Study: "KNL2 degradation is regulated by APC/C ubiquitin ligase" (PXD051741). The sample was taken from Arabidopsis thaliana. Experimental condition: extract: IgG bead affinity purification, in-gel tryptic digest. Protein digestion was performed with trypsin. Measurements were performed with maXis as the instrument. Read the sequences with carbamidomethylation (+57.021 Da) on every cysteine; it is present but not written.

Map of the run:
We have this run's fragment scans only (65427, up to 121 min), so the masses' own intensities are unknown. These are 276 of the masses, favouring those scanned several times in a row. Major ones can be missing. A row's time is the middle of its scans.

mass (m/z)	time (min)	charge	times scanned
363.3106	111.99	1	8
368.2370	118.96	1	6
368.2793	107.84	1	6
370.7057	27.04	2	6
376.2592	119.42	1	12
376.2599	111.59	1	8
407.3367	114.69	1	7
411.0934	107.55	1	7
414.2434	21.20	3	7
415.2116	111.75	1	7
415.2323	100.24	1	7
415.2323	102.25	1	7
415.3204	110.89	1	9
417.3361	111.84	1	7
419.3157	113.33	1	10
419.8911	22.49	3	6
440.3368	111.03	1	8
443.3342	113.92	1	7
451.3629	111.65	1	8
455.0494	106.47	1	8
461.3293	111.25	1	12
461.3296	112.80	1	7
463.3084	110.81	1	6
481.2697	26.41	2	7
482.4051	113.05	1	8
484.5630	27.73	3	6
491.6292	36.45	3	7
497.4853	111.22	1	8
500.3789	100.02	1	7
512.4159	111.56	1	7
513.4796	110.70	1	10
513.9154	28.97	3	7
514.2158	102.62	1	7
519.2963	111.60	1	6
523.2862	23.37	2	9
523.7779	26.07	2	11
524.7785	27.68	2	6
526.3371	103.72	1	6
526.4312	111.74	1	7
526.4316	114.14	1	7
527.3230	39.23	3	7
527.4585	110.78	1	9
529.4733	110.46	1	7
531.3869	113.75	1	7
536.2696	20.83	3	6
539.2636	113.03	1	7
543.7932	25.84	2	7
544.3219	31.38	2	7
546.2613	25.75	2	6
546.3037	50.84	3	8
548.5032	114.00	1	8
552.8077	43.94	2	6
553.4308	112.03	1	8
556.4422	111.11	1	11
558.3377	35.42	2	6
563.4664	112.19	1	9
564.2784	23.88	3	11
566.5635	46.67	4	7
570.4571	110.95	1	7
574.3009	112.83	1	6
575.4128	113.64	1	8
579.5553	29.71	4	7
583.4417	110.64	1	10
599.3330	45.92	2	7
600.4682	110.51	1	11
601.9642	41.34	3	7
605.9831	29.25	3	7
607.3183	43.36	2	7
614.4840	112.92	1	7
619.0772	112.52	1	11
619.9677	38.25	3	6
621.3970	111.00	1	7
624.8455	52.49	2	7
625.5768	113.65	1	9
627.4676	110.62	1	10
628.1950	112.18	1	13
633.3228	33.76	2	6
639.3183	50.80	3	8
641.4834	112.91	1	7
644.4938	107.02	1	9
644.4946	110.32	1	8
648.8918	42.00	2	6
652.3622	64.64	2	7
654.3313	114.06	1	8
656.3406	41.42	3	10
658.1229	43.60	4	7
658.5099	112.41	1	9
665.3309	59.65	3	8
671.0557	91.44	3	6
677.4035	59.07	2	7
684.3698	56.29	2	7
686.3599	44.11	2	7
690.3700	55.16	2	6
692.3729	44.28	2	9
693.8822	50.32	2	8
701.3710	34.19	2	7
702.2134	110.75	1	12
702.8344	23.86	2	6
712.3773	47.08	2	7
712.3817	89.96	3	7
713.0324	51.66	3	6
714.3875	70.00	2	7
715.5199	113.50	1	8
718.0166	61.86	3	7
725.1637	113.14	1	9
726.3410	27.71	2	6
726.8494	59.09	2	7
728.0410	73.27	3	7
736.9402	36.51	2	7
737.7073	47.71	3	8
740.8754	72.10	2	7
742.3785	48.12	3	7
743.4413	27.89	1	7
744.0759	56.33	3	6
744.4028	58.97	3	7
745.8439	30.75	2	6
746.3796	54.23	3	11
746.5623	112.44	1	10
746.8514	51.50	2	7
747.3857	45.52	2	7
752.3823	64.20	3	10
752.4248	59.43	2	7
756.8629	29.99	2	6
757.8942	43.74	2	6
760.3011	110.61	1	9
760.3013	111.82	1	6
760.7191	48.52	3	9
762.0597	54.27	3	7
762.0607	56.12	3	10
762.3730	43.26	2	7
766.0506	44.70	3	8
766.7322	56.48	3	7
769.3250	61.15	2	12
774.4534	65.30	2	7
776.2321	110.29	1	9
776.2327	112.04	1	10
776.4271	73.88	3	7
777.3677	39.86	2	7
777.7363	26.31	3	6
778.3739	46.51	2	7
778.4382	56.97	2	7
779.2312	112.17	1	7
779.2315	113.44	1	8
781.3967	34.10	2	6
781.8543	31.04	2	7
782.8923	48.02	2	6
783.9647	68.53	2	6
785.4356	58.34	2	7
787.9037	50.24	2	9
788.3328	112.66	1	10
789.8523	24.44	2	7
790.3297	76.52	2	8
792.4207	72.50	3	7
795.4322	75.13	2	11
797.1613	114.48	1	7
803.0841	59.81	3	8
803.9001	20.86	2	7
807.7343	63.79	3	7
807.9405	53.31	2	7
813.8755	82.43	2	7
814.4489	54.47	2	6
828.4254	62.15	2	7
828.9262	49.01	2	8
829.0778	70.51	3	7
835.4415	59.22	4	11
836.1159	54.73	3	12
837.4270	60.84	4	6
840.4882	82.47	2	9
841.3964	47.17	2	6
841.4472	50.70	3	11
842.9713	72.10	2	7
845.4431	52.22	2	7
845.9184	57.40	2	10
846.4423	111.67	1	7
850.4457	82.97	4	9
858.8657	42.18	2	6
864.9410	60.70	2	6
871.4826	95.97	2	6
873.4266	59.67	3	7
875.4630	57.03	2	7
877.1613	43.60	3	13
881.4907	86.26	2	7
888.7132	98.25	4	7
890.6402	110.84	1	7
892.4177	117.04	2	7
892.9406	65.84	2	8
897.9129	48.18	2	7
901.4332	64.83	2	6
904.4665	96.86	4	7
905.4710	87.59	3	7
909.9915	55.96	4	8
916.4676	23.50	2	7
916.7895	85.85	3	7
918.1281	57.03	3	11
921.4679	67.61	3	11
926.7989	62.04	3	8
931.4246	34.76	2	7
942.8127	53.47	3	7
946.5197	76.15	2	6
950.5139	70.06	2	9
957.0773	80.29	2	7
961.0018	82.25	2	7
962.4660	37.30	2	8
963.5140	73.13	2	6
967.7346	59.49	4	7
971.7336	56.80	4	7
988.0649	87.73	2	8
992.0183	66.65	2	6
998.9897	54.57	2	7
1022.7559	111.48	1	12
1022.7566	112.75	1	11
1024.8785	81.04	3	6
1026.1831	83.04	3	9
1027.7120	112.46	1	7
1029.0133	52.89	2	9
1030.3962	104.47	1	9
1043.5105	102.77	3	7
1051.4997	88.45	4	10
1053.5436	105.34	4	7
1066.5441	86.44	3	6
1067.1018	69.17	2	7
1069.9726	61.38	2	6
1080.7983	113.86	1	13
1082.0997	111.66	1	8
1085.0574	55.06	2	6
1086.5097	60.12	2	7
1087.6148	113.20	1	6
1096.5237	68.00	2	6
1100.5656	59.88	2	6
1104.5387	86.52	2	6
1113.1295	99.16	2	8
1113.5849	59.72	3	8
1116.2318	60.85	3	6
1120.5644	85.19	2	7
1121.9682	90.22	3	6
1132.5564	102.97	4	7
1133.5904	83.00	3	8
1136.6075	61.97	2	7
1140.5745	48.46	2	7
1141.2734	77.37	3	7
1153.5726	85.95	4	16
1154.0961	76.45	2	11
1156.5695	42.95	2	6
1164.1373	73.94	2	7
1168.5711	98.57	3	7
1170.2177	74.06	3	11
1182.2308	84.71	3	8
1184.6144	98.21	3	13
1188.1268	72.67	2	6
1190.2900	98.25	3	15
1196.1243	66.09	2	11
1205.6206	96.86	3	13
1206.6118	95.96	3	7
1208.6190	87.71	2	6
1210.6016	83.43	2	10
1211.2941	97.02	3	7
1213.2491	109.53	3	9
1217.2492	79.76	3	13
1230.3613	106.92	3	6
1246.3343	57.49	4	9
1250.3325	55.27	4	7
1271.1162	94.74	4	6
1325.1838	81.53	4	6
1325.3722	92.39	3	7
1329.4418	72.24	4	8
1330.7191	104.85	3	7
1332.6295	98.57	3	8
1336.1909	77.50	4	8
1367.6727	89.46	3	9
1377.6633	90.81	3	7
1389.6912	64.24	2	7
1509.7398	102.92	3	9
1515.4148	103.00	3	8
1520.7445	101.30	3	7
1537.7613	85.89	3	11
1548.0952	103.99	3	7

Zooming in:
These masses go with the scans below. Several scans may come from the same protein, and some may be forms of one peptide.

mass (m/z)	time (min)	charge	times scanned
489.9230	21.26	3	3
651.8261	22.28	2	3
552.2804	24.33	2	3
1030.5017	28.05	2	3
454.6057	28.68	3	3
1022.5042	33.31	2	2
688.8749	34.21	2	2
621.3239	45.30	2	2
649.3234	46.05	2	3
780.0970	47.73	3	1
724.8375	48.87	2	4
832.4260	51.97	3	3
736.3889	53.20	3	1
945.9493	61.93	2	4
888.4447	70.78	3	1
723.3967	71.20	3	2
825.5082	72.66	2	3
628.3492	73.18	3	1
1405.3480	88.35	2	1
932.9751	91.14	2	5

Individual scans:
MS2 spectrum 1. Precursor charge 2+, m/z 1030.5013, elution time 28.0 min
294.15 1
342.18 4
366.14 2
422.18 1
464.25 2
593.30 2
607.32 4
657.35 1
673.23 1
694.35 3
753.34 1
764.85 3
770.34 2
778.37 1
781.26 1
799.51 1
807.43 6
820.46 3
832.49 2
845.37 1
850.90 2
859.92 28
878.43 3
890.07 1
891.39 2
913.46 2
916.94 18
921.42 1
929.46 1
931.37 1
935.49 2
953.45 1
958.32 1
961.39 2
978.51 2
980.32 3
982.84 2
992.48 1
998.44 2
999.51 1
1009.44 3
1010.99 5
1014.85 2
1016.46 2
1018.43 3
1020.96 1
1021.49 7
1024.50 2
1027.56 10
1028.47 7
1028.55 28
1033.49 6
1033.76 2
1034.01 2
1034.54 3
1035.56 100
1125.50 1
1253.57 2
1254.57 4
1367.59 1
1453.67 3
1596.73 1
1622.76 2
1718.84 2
Fragment matches: y2 294.15 | b3 342.18 | y4 464.25 | y5 593.30 | b6 607.32 | b7 694.35 | b8 807.43 | y16-H2O++ 850.90 | y16++ 859.92 | y17++ 916.94 | b9 935.49 | precursor-H2O++ 1021.49 | y10 1125.50 | y11 1253.57 | y13 1453.67 | b15 1596.73 | y16 1718.84
Possible peptides:
- VQNPPASIQTSENTEAVM[+15.9949]K, probability 99%
Source protein: Protein ENHANCER OF LHP1 1 (EOL1, F4JF14)

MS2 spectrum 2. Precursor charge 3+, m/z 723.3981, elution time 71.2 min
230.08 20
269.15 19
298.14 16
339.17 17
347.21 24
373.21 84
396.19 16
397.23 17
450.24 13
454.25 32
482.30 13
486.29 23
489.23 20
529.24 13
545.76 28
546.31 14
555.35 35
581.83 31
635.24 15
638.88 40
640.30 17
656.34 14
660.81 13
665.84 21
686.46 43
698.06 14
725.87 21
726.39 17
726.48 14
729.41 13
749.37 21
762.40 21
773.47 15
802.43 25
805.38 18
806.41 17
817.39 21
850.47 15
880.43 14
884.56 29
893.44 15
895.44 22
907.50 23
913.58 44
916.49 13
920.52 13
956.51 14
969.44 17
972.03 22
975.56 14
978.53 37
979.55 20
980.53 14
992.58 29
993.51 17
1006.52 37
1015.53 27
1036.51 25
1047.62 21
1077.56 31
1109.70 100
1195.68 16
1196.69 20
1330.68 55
Fragment matches: y3 373.21 | y4 486.29 | y6 762.40 | b10 850.47 | y7 893.44 | b11 907.50 | b12 978.53 | y8 1006.52 | y9 1077.56
Possible peptides:
- LPAQAIGAAGGALAIMEFIPEK, probability 90%
Source protein: Aquaporin SIP1-1 (SIP1-1, Q9M8W5)

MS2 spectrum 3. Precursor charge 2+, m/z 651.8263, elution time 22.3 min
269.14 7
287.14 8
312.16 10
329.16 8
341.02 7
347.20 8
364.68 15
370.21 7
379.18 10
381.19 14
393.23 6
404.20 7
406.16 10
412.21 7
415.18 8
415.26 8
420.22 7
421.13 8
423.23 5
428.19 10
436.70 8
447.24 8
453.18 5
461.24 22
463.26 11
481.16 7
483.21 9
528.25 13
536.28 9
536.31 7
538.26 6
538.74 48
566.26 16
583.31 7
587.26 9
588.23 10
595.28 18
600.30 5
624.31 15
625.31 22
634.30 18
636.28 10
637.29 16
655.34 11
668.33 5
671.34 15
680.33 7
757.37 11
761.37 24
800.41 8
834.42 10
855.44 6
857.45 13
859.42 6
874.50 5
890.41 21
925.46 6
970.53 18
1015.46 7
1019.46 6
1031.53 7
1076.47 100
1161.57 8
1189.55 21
Fragment matches: y3 347.20 | y6++ 381.19 | y7-H2O++ 436.70 | y4 461.24 | y9++ 538.74 | y10++ 595.28 | y5 624.31 | y6 761.37 | y7 890.41 | y8 1019.46 | y9 1076.47 | y10 1189.55
Possible peptides:
- ILGEEHYNTAR, probability 99%
Source protein: ATP synthase subunit beta-1, mitochondrial (At5g08670, P83483) (or a close relative)

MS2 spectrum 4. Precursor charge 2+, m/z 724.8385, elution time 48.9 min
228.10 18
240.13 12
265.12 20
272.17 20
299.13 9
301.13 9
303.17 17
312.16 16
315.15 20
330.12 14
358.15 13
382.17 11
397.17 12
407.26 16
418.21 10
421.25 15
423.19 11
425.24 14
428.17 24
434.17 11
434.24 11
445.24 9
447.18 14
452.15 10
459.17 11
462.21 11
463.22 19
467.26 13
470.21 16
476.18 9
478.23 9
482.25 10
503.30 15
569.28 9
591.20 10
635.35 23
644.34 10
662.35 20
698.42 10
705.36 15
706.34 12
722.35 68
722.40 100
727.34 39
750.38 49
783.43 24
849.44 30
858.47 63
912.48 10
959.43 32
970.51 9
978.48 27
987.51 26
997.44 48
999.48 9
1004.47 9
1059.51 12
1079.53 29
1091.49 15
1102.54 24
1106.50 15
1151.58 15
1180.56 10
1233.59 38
Fragment matches: y3 434.24 | b5 591.20 | y5-H2O 644.34 | y5 662.35 | y7 858.47 | y8 987.51 | y9 1102.54 | y10 1233.59
Possible peptides:
- NTMDEPVDLWTK, probability 99%
Source protein: Probable RNA helicase SDE3 (SDE3, Q8GYD9)

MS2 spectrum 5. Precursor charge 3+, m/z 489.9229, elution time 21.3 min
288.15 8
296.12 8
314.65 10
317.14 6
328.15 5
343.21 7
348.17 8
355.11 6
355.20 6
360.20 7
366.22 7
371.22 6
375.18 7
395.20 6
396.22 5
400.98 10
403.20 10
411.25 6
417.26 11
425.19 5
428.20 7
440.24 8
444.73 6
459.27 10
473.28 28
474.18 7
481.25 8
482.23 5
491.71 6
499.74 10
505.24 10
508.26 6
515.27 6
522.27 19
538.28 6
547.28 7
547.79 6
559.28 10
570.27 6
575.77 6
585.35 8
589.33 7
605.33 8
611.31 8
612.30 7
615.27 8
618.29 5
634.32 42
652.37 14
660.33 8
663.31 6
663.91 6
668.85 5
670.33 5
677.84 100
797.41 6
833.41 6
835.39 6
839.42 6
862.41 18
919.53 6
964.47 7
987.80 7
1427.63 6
Fragment matches: b3 288.15 | b4 375.18 | y8-NH3++ 482.23 | y4-NH3 505.24 | y4 522.27 | y9-H2O++ 538.28 | y9++ 547.28 | y11++ 634.32 | y12++ 677.84 | y7-NH3 862.41
Possible peptides:
- ISSSLTSNRPYSR, probability 90%
Source protein: Probable RNA helicase SDE3 (SDE3, Q8GYD9)

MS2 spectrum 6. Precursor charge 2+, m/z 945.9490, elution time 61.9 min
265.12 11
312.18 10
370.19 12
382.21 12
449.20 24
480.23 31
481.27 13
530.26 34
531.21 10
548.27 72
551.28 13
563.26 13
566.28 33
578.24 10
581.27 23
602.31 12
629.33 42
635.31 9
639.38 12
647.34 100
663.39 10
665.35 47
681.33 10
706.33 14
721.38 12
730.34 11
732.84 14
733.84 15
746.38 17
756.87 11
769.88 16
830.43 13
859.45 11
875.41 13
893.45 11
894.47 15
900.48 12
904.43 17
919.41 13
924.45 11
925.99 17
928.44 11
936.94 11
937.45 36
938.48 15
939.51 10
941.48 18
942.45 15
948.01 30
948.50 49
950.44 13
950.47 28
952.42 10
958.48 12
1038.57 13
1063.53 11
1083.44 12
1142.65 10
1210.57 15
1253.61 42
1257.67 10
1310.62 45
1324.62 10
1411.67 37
Fragment matches: b4 480.23 | y4 551.28 | b5-H2O 563.26 | b5 581.27 | precursor-H2O++ 936.94 | precursor-NH3++ 937.45 | y10 1253.61 | y11 1310.62 | y12 1411.67
Possible peptides:
- FGFQTGPDFTLEEFQK, probability 90%
Source protein: Lysine-specific demethylase JMJ14 (JMJ14, Q8GUI6)

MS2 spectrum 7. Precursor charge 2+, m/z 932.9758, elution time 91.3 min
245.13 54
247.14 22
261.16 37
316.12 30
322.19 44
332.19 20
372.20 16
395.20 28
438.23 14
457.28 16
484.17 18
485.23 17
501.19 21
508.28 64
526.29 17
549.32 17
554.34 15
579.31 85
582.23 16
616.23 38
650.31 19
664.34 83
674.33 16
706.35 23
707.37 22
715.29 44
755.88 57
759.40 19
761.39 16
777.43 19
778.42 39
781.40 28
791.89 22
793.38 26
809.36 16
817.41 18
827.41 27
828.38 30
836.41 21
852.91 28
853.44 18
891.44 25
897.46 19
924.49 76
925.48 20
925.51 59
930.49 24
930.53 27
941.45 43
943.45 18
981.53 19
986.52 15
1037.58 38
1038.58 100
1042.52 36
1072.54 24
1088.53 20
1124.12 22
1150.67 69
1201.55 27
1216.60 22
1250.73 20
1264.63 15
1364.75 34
Fragment matches: b3 316.12 | y2 322.19 | b5-NH3 484.17 | b5 501.19 | y4 549.32 | b6 616.23 | y5 664.34 | b7 715.29 | y6-H2O 759.40 | y6 777.43 | b8 828.38 | y7 924.49 | b9 941.45 | y8 1037.58 | b10 1088.53 | y9 1150.67 | y11 1364.75
Possible peptides:
- DAEGQDVLLFIDNIFR, probability 99%
Source protein: ATP synthase subunit beta-1, mitochondrial (At5g08670, P83483) (or a close relative)

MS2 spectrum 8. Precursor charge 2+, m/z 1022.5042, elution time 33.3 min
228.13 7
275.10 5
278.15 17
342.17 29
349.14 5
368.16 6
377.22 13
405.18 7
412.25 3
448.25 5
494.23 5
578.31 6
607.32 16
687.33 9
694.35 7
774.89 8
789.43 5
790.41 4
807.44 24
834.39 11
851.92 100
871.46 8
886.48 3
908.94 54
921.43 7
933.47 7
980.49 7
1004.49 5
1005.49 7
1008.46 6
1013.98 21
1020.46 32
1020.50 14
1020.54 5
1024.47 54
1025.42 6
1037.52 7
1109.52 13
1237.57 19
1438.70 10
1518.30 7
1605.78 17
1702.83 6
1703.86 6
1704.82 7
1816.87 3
Against scan 1, the neutral mass is about 15.99 Da lighter. Recurring here: that scan's b3, b6, b7 and b8. Moved by the same mass: that scan's y2 to 278.15, y4 to 448.25, y10 to 1109.52, y11 to 1237.57, y16 to 1702.83.
Fragment matches: b2 228.13 | y2 278.15 | b3 342.17 | y3 377.22 | y4 448.25 | b6 607.32 | b7 694.35 | b8-H2O 789.43 | b8-NH3 790.41 | b8 807.44 | y16++ 851.92 | y17++ 908.94 | y8 921.43 | y9 1008.46 | precursor-NH3++ 1013.98 | y10 1109.52 | y11 1237.57 | y15 1605.78 | y16 1702.83 | y17 1816.87
Possible peptides:
- VQNPPASIQTSENTEAVMK, probability 99%
Source protein: Protein ENHANCER OF LHP1 1 (EOL1, F4JF14)

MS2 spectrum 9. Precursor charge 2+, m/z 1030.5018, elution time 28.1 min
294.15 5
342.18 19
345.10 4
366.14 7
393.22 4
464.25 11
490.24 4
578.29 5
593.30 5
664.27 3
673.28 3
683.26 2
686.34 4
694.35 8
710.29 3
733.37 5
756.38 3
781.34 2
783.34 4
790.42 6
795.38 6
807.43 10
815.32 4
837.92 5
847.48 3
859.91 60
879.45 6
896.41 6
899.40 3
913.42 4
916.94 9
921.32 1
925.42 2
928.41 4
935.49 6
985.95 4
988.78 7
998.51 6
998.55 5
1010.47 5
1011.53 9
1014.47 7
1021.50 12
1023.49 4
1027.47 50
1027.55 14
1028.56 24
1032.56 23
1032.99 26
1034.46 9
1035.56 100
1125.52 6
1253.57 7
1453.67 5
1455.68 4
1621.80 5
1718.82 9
The same precursor as scan 1 and at about the same time. Recurring here: scan 1's y4, y5, y10, y11, y13, y16, y16++ and y17++.
Fragment matches: y2 294.15 | b3 342.18 | y3 393.22 | y4 464.25 | y5 593.30 | b7 694.35 | b8-NH3 790.42 | b8 807.43 | y16++ 859.91 | y17++ 916.94 | b9 935.49 | precursor-CH4SO++ 998.51 | precursor-H2O++ 1021.50 | y10 1125.52 | y11 1253.57 | y13 1453.67 | y15 1621.80 | y16 1718.82
Possible peptides:
- VQNPPASIQTSENTEAVM[+15.9949]K, probability 99%
Source protein: Protein ENHANCER OF LHP1 1 (EOL1, F4JF14)

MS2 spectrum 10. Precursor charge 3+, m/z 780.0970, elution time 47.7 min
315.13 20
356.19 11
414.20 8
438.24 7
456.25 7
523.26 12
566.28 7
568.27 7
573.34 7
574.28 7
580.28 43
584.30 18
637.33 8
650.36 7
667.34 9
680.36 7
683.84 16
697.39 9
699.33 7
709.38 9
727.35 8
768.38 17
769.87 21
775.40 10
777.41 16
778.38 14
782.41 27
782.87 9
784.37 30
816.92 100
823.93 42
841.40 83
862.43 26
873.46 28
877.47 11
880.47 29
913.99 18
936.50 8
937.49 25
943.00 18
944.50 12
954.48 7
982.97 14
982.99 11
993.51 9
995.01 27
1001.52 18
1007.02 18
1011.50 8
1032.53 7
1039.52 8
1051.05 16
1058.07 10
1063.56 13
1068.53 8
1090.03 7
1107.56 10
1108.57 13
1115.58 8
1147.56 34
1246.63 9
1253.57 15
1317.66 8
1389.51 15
Fragment matches: y12++ 650.36 | y20+++ 709.38 | y17++ 913.99 | y19++ 1007.02 | y20++ 1063.56
Possible peptides:
- VILEGPESTLPGNVSFVAQRPK, probability 60%
- something unlisted, probability 40%
Source protein: hypothetical protein (AT9943_LOCUS15131, A0A7G2EZC3), if the peptide is right

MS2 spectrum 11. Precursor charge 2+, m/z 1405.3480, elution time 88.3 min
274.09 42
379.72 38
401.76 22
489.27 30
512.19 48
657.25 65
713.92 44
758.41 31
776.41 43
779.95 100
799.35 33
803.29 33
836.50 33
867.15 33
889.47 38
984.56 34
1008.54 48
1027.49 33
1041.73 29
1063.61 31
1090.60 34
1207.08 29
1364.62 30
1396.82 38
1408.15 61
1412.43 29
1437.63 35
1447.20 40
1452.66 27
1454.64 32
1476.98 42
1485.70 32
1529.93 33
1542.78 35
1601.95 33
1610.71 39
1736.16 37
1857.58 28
Fragment matches: no assignments
Possible peptides: no peptide assigned

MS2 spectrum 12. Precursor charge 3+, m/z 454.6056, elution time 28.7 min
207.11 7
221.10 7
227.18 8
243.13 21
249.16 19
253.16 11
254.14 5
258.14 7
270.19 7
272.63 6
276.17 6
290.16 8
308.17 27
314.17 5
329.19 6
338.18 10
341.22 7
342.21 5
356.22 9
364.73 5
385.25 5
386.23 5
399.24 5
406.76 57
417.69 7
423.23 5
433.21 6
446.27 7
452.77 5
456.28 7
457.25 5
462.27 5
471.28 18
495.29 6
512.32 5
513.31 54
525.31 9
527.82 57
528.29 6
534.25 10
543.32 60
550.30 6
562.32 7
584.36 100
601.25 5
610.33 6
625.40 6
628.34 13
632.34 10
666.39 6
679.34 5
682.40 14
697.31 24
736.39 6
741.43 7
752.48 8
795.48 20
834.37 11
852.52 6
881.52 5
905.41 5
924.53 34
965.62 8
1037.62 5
Fragment matches: no assignments
Possible peptides: none found

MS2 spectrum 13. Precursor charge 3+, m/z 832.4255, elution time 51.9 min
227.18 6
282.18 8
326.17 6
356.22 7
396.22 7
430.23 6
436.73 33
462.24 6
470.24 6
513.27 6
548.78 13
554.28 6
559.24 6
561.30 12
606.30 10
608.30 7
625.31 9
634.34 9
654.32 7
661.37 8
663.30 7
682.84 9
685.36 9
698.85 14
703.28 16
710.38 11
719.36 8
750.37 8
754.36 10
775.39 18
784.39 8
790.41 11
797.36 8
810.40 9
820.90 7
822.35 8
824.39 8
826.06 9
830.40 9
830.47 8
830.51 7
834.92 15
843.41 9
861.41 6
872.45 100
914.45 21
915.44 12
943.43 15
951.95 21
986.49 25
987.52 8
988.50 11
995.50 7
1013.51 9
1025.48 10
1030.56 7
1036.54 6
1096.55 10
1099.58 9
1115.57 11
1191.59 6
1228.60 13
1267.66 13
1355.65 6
Fragment matches: b2 227.18 | int(PAL) 282.18 | b3 356.22 | int(NPAL) 396.22 | y8++ 436.73 | int(PALNPN[+0.9840]) 608.30 | b6-H2O 625.31 | y12++ 634.34 | y13-NH3++ 682.84 | b7-H2O 754.36 | y7 775.39 | b8 843.41 | y8 872.45 | b9 914.45 | y9 986.49 | b10-H2O 995.50 | b10 1013.51 | b11-H2O 1096.55 | y10 1099.58 | y23++ 1191.59 | b12 1228.60 | y12 1267.66
Possible peptides:
- LLEEASEAAVTNPALNPN[+0.9840]GEVVTR, probability 80%
- something unlisted, probability 20%
Source protein: Protein ENHANCER OF LHP1 1 (EOL1, F4JF14), if the peptide is right

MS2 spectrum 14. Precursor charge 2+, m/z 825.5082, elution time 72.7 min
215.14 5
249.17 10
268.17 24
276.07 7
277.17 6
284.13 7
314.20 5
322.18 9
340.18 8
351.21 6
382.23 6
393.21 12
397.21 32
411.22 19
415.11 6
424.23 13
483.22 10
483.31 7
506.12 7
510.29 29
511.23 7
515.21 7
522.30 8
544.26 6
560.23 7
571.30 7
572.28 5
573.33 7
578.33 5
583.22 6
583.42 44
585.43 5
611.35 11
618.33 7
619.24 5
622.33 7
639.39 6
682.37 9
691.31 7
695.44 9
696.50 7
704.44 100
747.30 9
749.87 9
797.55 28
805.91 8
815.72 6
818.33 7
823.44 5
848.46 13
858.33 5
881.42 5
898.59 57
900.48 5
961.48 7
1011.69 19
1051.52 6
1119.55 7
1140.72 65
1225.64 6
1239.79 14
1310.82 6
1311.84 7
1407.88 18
Fragment matches: a2 215.14 | int(PAV) 268.17 | b3-H2O 322.18 | b3 340.18 | b4-H2O 393.21 | int(PAVE) 397.21 | b4 411.22 | b5 510.29 | y5 583.42 | y13-H2O++ 695.44 | y6 696.50 | y13++ 704.44 | y7 797.55 | y8 898.59 | y9 1011.69 | y10 1140.72 | y11 1239.79 | y12 1310.82 | y12 M+1 1311.84 | y13 1407.88
Possible peptides:
- ELPAVELTTLPLILK, probability 99%
Source protein: Binding protein (SMEK1, F4JC31)

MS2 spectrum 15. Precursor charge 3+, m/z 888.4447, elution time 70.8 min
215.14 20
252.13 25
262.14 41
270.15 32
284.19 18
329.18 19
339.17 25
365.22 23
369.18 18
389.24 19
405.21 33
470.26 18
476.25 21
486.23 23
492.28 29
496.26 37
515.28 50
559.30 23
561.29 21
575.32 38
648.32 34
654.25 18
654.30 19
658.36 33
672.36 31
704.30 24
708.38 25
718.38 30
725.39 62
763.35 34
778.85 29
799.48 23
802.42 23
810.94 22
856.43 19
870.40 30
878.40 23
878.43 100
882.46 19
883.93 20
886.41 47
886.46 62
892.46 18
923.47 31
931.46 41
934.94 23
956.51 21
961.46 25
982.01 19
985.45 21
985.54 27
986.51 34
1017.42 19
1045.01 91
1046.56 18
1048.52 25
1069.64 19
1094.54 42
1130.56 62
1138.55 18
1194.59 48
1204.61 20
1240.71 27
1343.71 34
Fragment matches: b3 405.21 | b4 476.25 | b5 575.32 | y12++ 672.36 | y7 725.39 | b9 961.46 | y9 985.54 | y19++ 1045.01 | y20++ 1094.54 | y12 1343.71
Possible peptides:
- LYQAVDAAEMLDPNFLFPSLHSGK, probability 90%
Source protein: Probable RNA helicase SDE3 (SDE3, Q8GYD9)

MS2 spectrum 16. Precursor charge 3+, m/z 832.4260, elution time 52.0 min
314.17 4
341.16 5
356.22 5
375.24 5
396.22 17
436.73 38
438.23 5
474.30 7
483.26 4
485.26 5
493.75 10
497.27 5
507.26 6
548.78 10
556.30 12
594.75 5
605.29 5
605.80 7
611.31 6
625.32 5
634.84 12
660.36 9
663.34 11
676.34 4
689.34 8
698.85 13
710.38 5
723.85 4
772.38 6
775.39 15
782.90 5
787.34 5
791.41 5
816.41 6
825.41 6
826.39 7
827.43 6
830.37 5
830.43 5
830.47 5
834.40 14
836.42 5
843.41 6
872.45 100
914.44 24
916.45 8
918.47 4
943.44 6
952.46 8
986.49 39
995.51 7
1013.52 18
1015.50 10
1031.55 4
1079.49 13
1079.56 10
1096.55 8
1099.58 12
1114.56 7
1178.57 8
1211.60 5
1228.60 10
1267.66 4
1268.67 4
Fragment matches: b3 356.22 | y3 375.24 | int(NPAL) 396.22 | y8++ 436.73 | y4 474.30 | b4 485.26 | y9++ 493.75 | b5 556.30 | b6-H2O 625.32 | y6 660.36 | b7 772.38 | y7 775.39 | y15-NH3++ 782.90 | y15++ 791.41 | b8-H2O 825.41 | b8 843.41 | y8 872.45 | b9 914.44 | y18-NH3++ 918.47 | y9 986.49 | b10-H2O 995.51 | b10 1013.52 | b11-H2O 1096.55 | y10 1099.58 | b11 1114.56 | b12-NH3 1211.60 | b12 1228.60 | y12 1267.66 | y12 M+1 1268.67
Possible peptides:
- LLEEASEAAVTNPALNPN[+0.9840]GEVVTR, probability 98%
Source protein: Protein ENHANCER OF LHP1 1 (EOL1, F4JF14)

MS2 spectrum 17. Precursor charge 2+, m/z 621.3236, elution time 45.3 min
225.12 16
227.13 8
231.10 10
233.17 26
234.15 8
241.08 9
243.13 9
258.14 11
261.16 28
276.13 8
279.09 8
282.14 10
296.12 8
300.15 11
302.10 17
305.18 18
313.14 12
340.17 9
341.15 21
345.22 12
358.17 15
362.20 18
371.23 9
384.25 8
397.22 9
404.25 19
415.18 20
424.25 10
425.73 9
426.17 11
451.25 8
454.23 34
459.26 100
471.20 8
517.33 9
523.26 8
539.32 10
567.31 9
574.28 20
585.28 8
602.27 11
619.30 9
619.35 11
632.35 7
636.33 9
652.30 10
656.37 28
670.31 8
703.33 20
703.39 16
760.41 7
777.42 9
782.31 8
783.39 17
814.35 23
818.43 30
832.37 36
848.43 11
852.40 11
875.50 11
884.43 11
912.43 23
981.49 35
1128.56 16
Fragment matches: a2 233.17 | y2 234.15 | int(VAS) 258.14 | b2 261.16 | int(GEL-H2O) 282.14 | int(GEL) 300.15 | int(DGE) 302.10 | y3 305.18 | int(LVAS) 371.23 | y4 404.25 | int(DGEL) 415.18 | int(FYD) 426.17 | y5 517.33 | y7 703.39 | y8 818.43 | y9 981.49 | y10 1128.56
Possible peptides:
- LFYDGELVASK, probability 99%
Source protein: Probable RNA helicase SDE3 (SDE3, Q8GYD9)

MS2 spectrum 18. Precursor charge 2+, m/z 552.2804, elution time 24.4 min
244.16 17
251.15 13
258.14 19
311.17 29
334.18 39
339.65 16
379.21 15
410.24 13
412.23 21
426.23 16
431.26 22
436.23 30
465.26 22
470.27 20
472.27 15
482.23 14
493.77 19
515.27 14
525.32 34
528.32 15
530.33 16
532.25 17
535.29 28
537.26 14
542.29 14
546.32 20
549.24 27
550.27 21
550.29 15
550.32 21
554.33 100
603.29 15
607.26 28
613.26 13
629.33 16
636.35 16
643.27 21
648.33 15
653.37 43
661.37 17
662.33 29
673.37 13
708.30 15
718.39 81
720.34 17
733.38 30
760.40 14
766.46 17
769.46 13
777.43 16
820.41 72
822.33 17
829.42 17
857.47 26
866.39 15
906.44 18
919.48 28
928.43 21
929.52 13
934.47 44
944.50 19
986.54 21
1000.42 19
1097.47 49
Fragment matches: y6 662.33 | y7 733.38 | y8 820.41 | y9 919.48
Possible peptides:
- SPVSAAEIDSK, probability 90%
Source protein: hypothetical protein (AT9943_LOCUS15131, A0A7G2EZC3)

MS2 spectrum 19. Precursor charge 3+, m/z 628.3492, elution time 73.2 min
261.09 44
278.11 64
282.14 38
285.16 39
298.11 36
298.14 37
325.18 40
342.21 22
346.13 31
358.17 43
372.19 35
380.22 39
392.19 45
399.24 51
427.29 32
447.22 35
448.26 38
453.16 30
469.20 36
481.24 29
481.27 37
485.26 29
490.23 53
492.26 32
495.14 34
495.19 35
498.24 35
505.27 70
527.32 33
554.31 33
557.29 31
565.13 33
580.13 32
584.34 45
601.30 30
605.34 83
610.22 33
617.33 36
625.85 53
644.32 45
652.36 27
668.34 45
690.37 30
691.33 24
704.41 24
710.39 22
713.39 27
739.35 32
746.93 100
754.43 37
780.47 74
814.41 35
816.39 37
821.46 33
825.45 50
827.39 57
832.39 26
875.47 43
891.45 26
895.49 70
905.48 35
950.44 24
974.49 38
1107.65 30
Fragment matches: b2-NH3 261.09 | b2 278.11 | int(LDL) 342.21 | int(NSAV) 372.19 | y7++ 448.26 | y4 554.31 | b5-NH3 601.30 | y13++ 746.93 | y6 780.47 | b8 875.47 | y7 895.49 | y9 1107.65
Possible peptides:
- YNLLNSAVLDLLEHIR, probability 90%
Source protein: Binding protein (SMEK1, F4JC31)

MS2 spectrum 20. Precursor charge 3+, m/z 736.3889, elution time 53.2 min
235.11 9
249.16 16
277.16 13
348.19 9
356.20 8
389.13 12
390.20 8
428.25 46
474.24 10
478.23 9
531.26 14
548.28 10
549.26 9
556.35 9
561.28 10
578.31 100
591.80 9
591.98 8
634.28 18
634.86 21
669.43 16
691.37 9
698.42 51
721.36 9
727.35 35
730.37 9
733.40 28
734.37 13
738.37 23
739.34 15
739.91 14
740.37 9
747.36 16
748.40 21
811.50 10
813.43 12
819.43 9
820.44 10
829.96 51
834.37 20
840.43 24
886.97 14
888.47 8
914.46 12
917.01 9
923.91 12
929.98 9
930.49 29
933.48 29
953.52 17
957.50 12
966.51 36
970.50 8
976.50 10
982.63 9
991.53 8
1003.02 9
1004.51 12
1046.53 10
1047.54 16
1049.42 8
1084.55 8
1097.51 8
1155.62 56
Fragment matches: a2 249.16 | b2 277.16 | b3 348.19 | y4 428.25 | b5-H2O 531.26 | b5 549.26 | y5 556.35 | y6 669.43 | y15++ 829.96 | y16++ 886.97 | b17-H2O++ 929.98 | y17++ 930.49 | y18-NH3++ 957.50 | y9 982.63 | y19++ 1047.54
Possible peptides:
- IYASNPEDSFTLSILKPPSK, probability 90%
Source protein: Probable RNA helicase SDE3 (SDE3, Q8GYD9)

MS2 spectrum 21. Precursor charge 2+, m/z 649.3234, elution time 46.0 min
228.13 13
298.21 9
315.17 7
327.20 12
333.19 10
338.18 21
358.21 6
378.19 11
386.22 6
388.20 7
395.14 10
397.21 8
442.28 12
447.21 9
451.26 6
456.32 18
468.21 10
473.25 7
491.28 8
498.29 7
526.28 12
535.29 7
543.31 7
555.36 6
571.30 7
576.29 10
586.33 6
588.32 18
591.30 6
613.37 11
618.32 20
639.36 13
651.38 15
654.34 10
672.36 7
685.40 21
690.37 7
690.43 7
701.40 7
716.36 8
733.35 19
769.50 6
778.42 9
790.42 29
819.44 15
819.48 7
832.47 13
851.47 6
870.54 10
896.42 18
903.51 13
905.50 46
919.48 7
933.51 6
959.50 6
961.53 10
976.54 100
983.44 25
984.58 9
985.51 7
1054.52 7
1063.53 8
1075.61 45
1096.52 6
Fragment matches: y3 386.22 | b3 395.14 | y4 473.25 | y5 586.33 | y7 790.42 | y8 903.51 | y9 1063.53
Possible peptides:
- AYCLGFLSNPR, probability 90%
Source protein: Probable RNA helicase SDE3 (SDE3, Q8GYD9)

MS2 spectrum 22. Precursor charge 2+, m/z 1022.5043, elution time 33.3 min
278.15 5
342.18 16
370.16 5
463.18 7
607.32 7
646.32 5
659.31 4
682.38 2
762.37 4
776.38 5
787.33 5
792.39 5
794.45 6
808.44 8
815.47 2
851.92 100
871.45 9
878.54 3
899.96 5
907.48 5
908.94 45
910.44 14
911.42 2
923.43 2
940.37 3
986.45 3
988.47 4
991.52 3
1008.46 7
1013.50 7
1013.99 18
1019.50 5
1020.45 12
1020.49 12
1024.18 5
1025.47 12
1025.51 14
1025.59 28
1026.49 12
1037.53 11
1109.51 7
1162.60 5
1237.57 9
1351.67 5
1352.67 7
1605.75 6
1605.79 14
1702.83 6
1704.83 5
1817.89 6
The same precursor as scan 8 and at about the same time. The peaks in common include that scan's b6, y9, y10, y11, y15, y16, y16++ and y17++.
Fragment matches: b3 342.18 | b6 607.32 | y7 792.39 | y16++ 851.92 | y17++ 908.94 | y9 1008.46 | precursor-H2O++ 1013.50 | precursor-NH3++ 1013.99 | b10-NH3 1019.50 | y10 1109.51 | y11 1237.57 | y15 1605.79 | y16 1702.83
Possible peptides:
- VQNPPASIQTSENTEAVMK, probability 90%
Source protein: Protein ENHANCER OF LHP1 1 (EOL1, F4JF14)

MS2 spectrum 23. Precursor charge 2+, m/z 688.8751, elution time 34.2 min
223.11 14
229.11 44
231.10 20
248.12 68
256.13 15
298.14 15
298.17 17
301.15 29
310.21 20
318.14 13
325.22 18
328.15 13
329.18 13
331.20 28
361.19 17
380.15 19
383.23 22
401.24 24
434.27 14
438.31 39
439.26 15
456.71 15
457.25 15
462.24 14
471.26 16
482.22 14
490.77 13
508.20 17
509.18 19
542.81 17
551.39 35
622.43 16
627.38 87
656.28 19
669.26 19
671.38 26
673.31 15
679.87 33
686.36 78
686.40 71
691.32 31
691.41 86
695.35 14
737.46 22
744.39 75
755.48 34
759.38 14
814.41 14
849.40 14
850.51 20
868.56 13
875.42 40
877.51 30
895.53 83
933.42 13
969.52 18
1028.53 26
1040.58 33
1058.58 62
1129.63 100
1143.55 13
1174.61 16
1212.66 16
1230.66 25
Fragment matches: a2 223.11 | b3 380.15 | b4 509.18 | y5 627.38 | precursor-H2O++ 679.87 | y6-H2O 737.46 | y6 755.48 | y7 868.56
Possible peptides:
- SYEEIKPEIIR, probability 90%
Source protein: Probable RNA helicase SDE3 (SDE3, Q8GYD9)

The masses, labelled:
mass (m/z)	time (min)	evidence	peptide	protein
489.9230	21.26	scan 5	ISSSLTSNRPYSR	SDE3
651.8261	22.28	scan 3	ILGEEHYNTAR	At5g08670 (or a close relative)
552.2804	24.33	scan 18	SPVSAAEIDSK	hypothetical protein (A0A7G2EZC3)
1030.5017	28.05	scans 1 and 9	VQNPPASIQTSENTEAVM[+15.9949]K	EOL1
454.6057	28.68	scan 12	unknown	-
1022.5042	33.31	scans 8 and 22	VQNPPASIQTSENTEAVMK	EOL1
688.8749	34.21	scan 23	SYEEIKPEIIR	SDE3
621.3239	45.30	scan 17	LFYDGELVASK	SDE3
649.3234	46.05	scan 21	AYCLGFLSNPR	SDE3
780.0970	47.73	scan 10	VILEGPESTLPGNVSFVAQRPK (uncertain)	hypothetical protein (A0A7G2EZC3), if the peptide is right
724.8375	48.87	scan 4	NTMDEPVDLWTK	SDE3
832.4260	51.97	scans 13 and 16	LLEEASEAAVTNPALNPN[+0.9840]GEVVTR	EOL1
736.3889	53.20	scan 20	IYASNPEDSFTLSILKPPSK	SDE3
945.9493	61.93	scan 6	FGFQTGPDFTLEEFQK	JMJ14
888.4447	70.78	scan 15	LYQAVDAAEMLDPNFLFPSLHSGK	SDE3
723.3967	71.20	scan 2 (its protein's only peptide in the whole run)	LPAQAIGAAGGALAIMEFIPEK	SIP1-1 (rests on one peptide)
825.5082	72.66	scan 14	ELPAVELTTLPLILK	SMEK1
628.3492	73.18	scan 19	YNLLNSAVLDLLEHIR	SMEK1
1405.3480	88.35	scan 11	unknown	-
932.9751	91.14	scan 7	DAEGQDVLLFIDNIFR	At5g08670 (or a close relative)

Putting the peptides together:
- Scans 1, 8, 9, 16 and 22: 2 peptides of Protein ENHANCER OF LHP1 1 (EOL1, F4JF14). These scans cover residues 826-849 and 854-872 of its 953 residues. Scan 13 may belong here too.
- Scans 3 and 7: 2 peptides of ATP synthase subunit beta-1, mitochondrial (At5g08670, P83483). These scans cover residues 322-337 and 439-449 of its 556 residues. Each could also come from a close relative.
- Scans 4, 5, 15, 17, 20, 21 and 23: 7 peptides of Probable RNA helicase SDE3 (SDE3, Q8GYD9). These scans cover residues 73-104, 170-182, 359-382, 486-496, 634-644 and 767-777 of its 1002 residues.
- Scans 14 and 19: 2 peptides of Binding protein (SMEK1, F4JC31). These scans cover residues 133-147 and 597-612 of its 886 residues.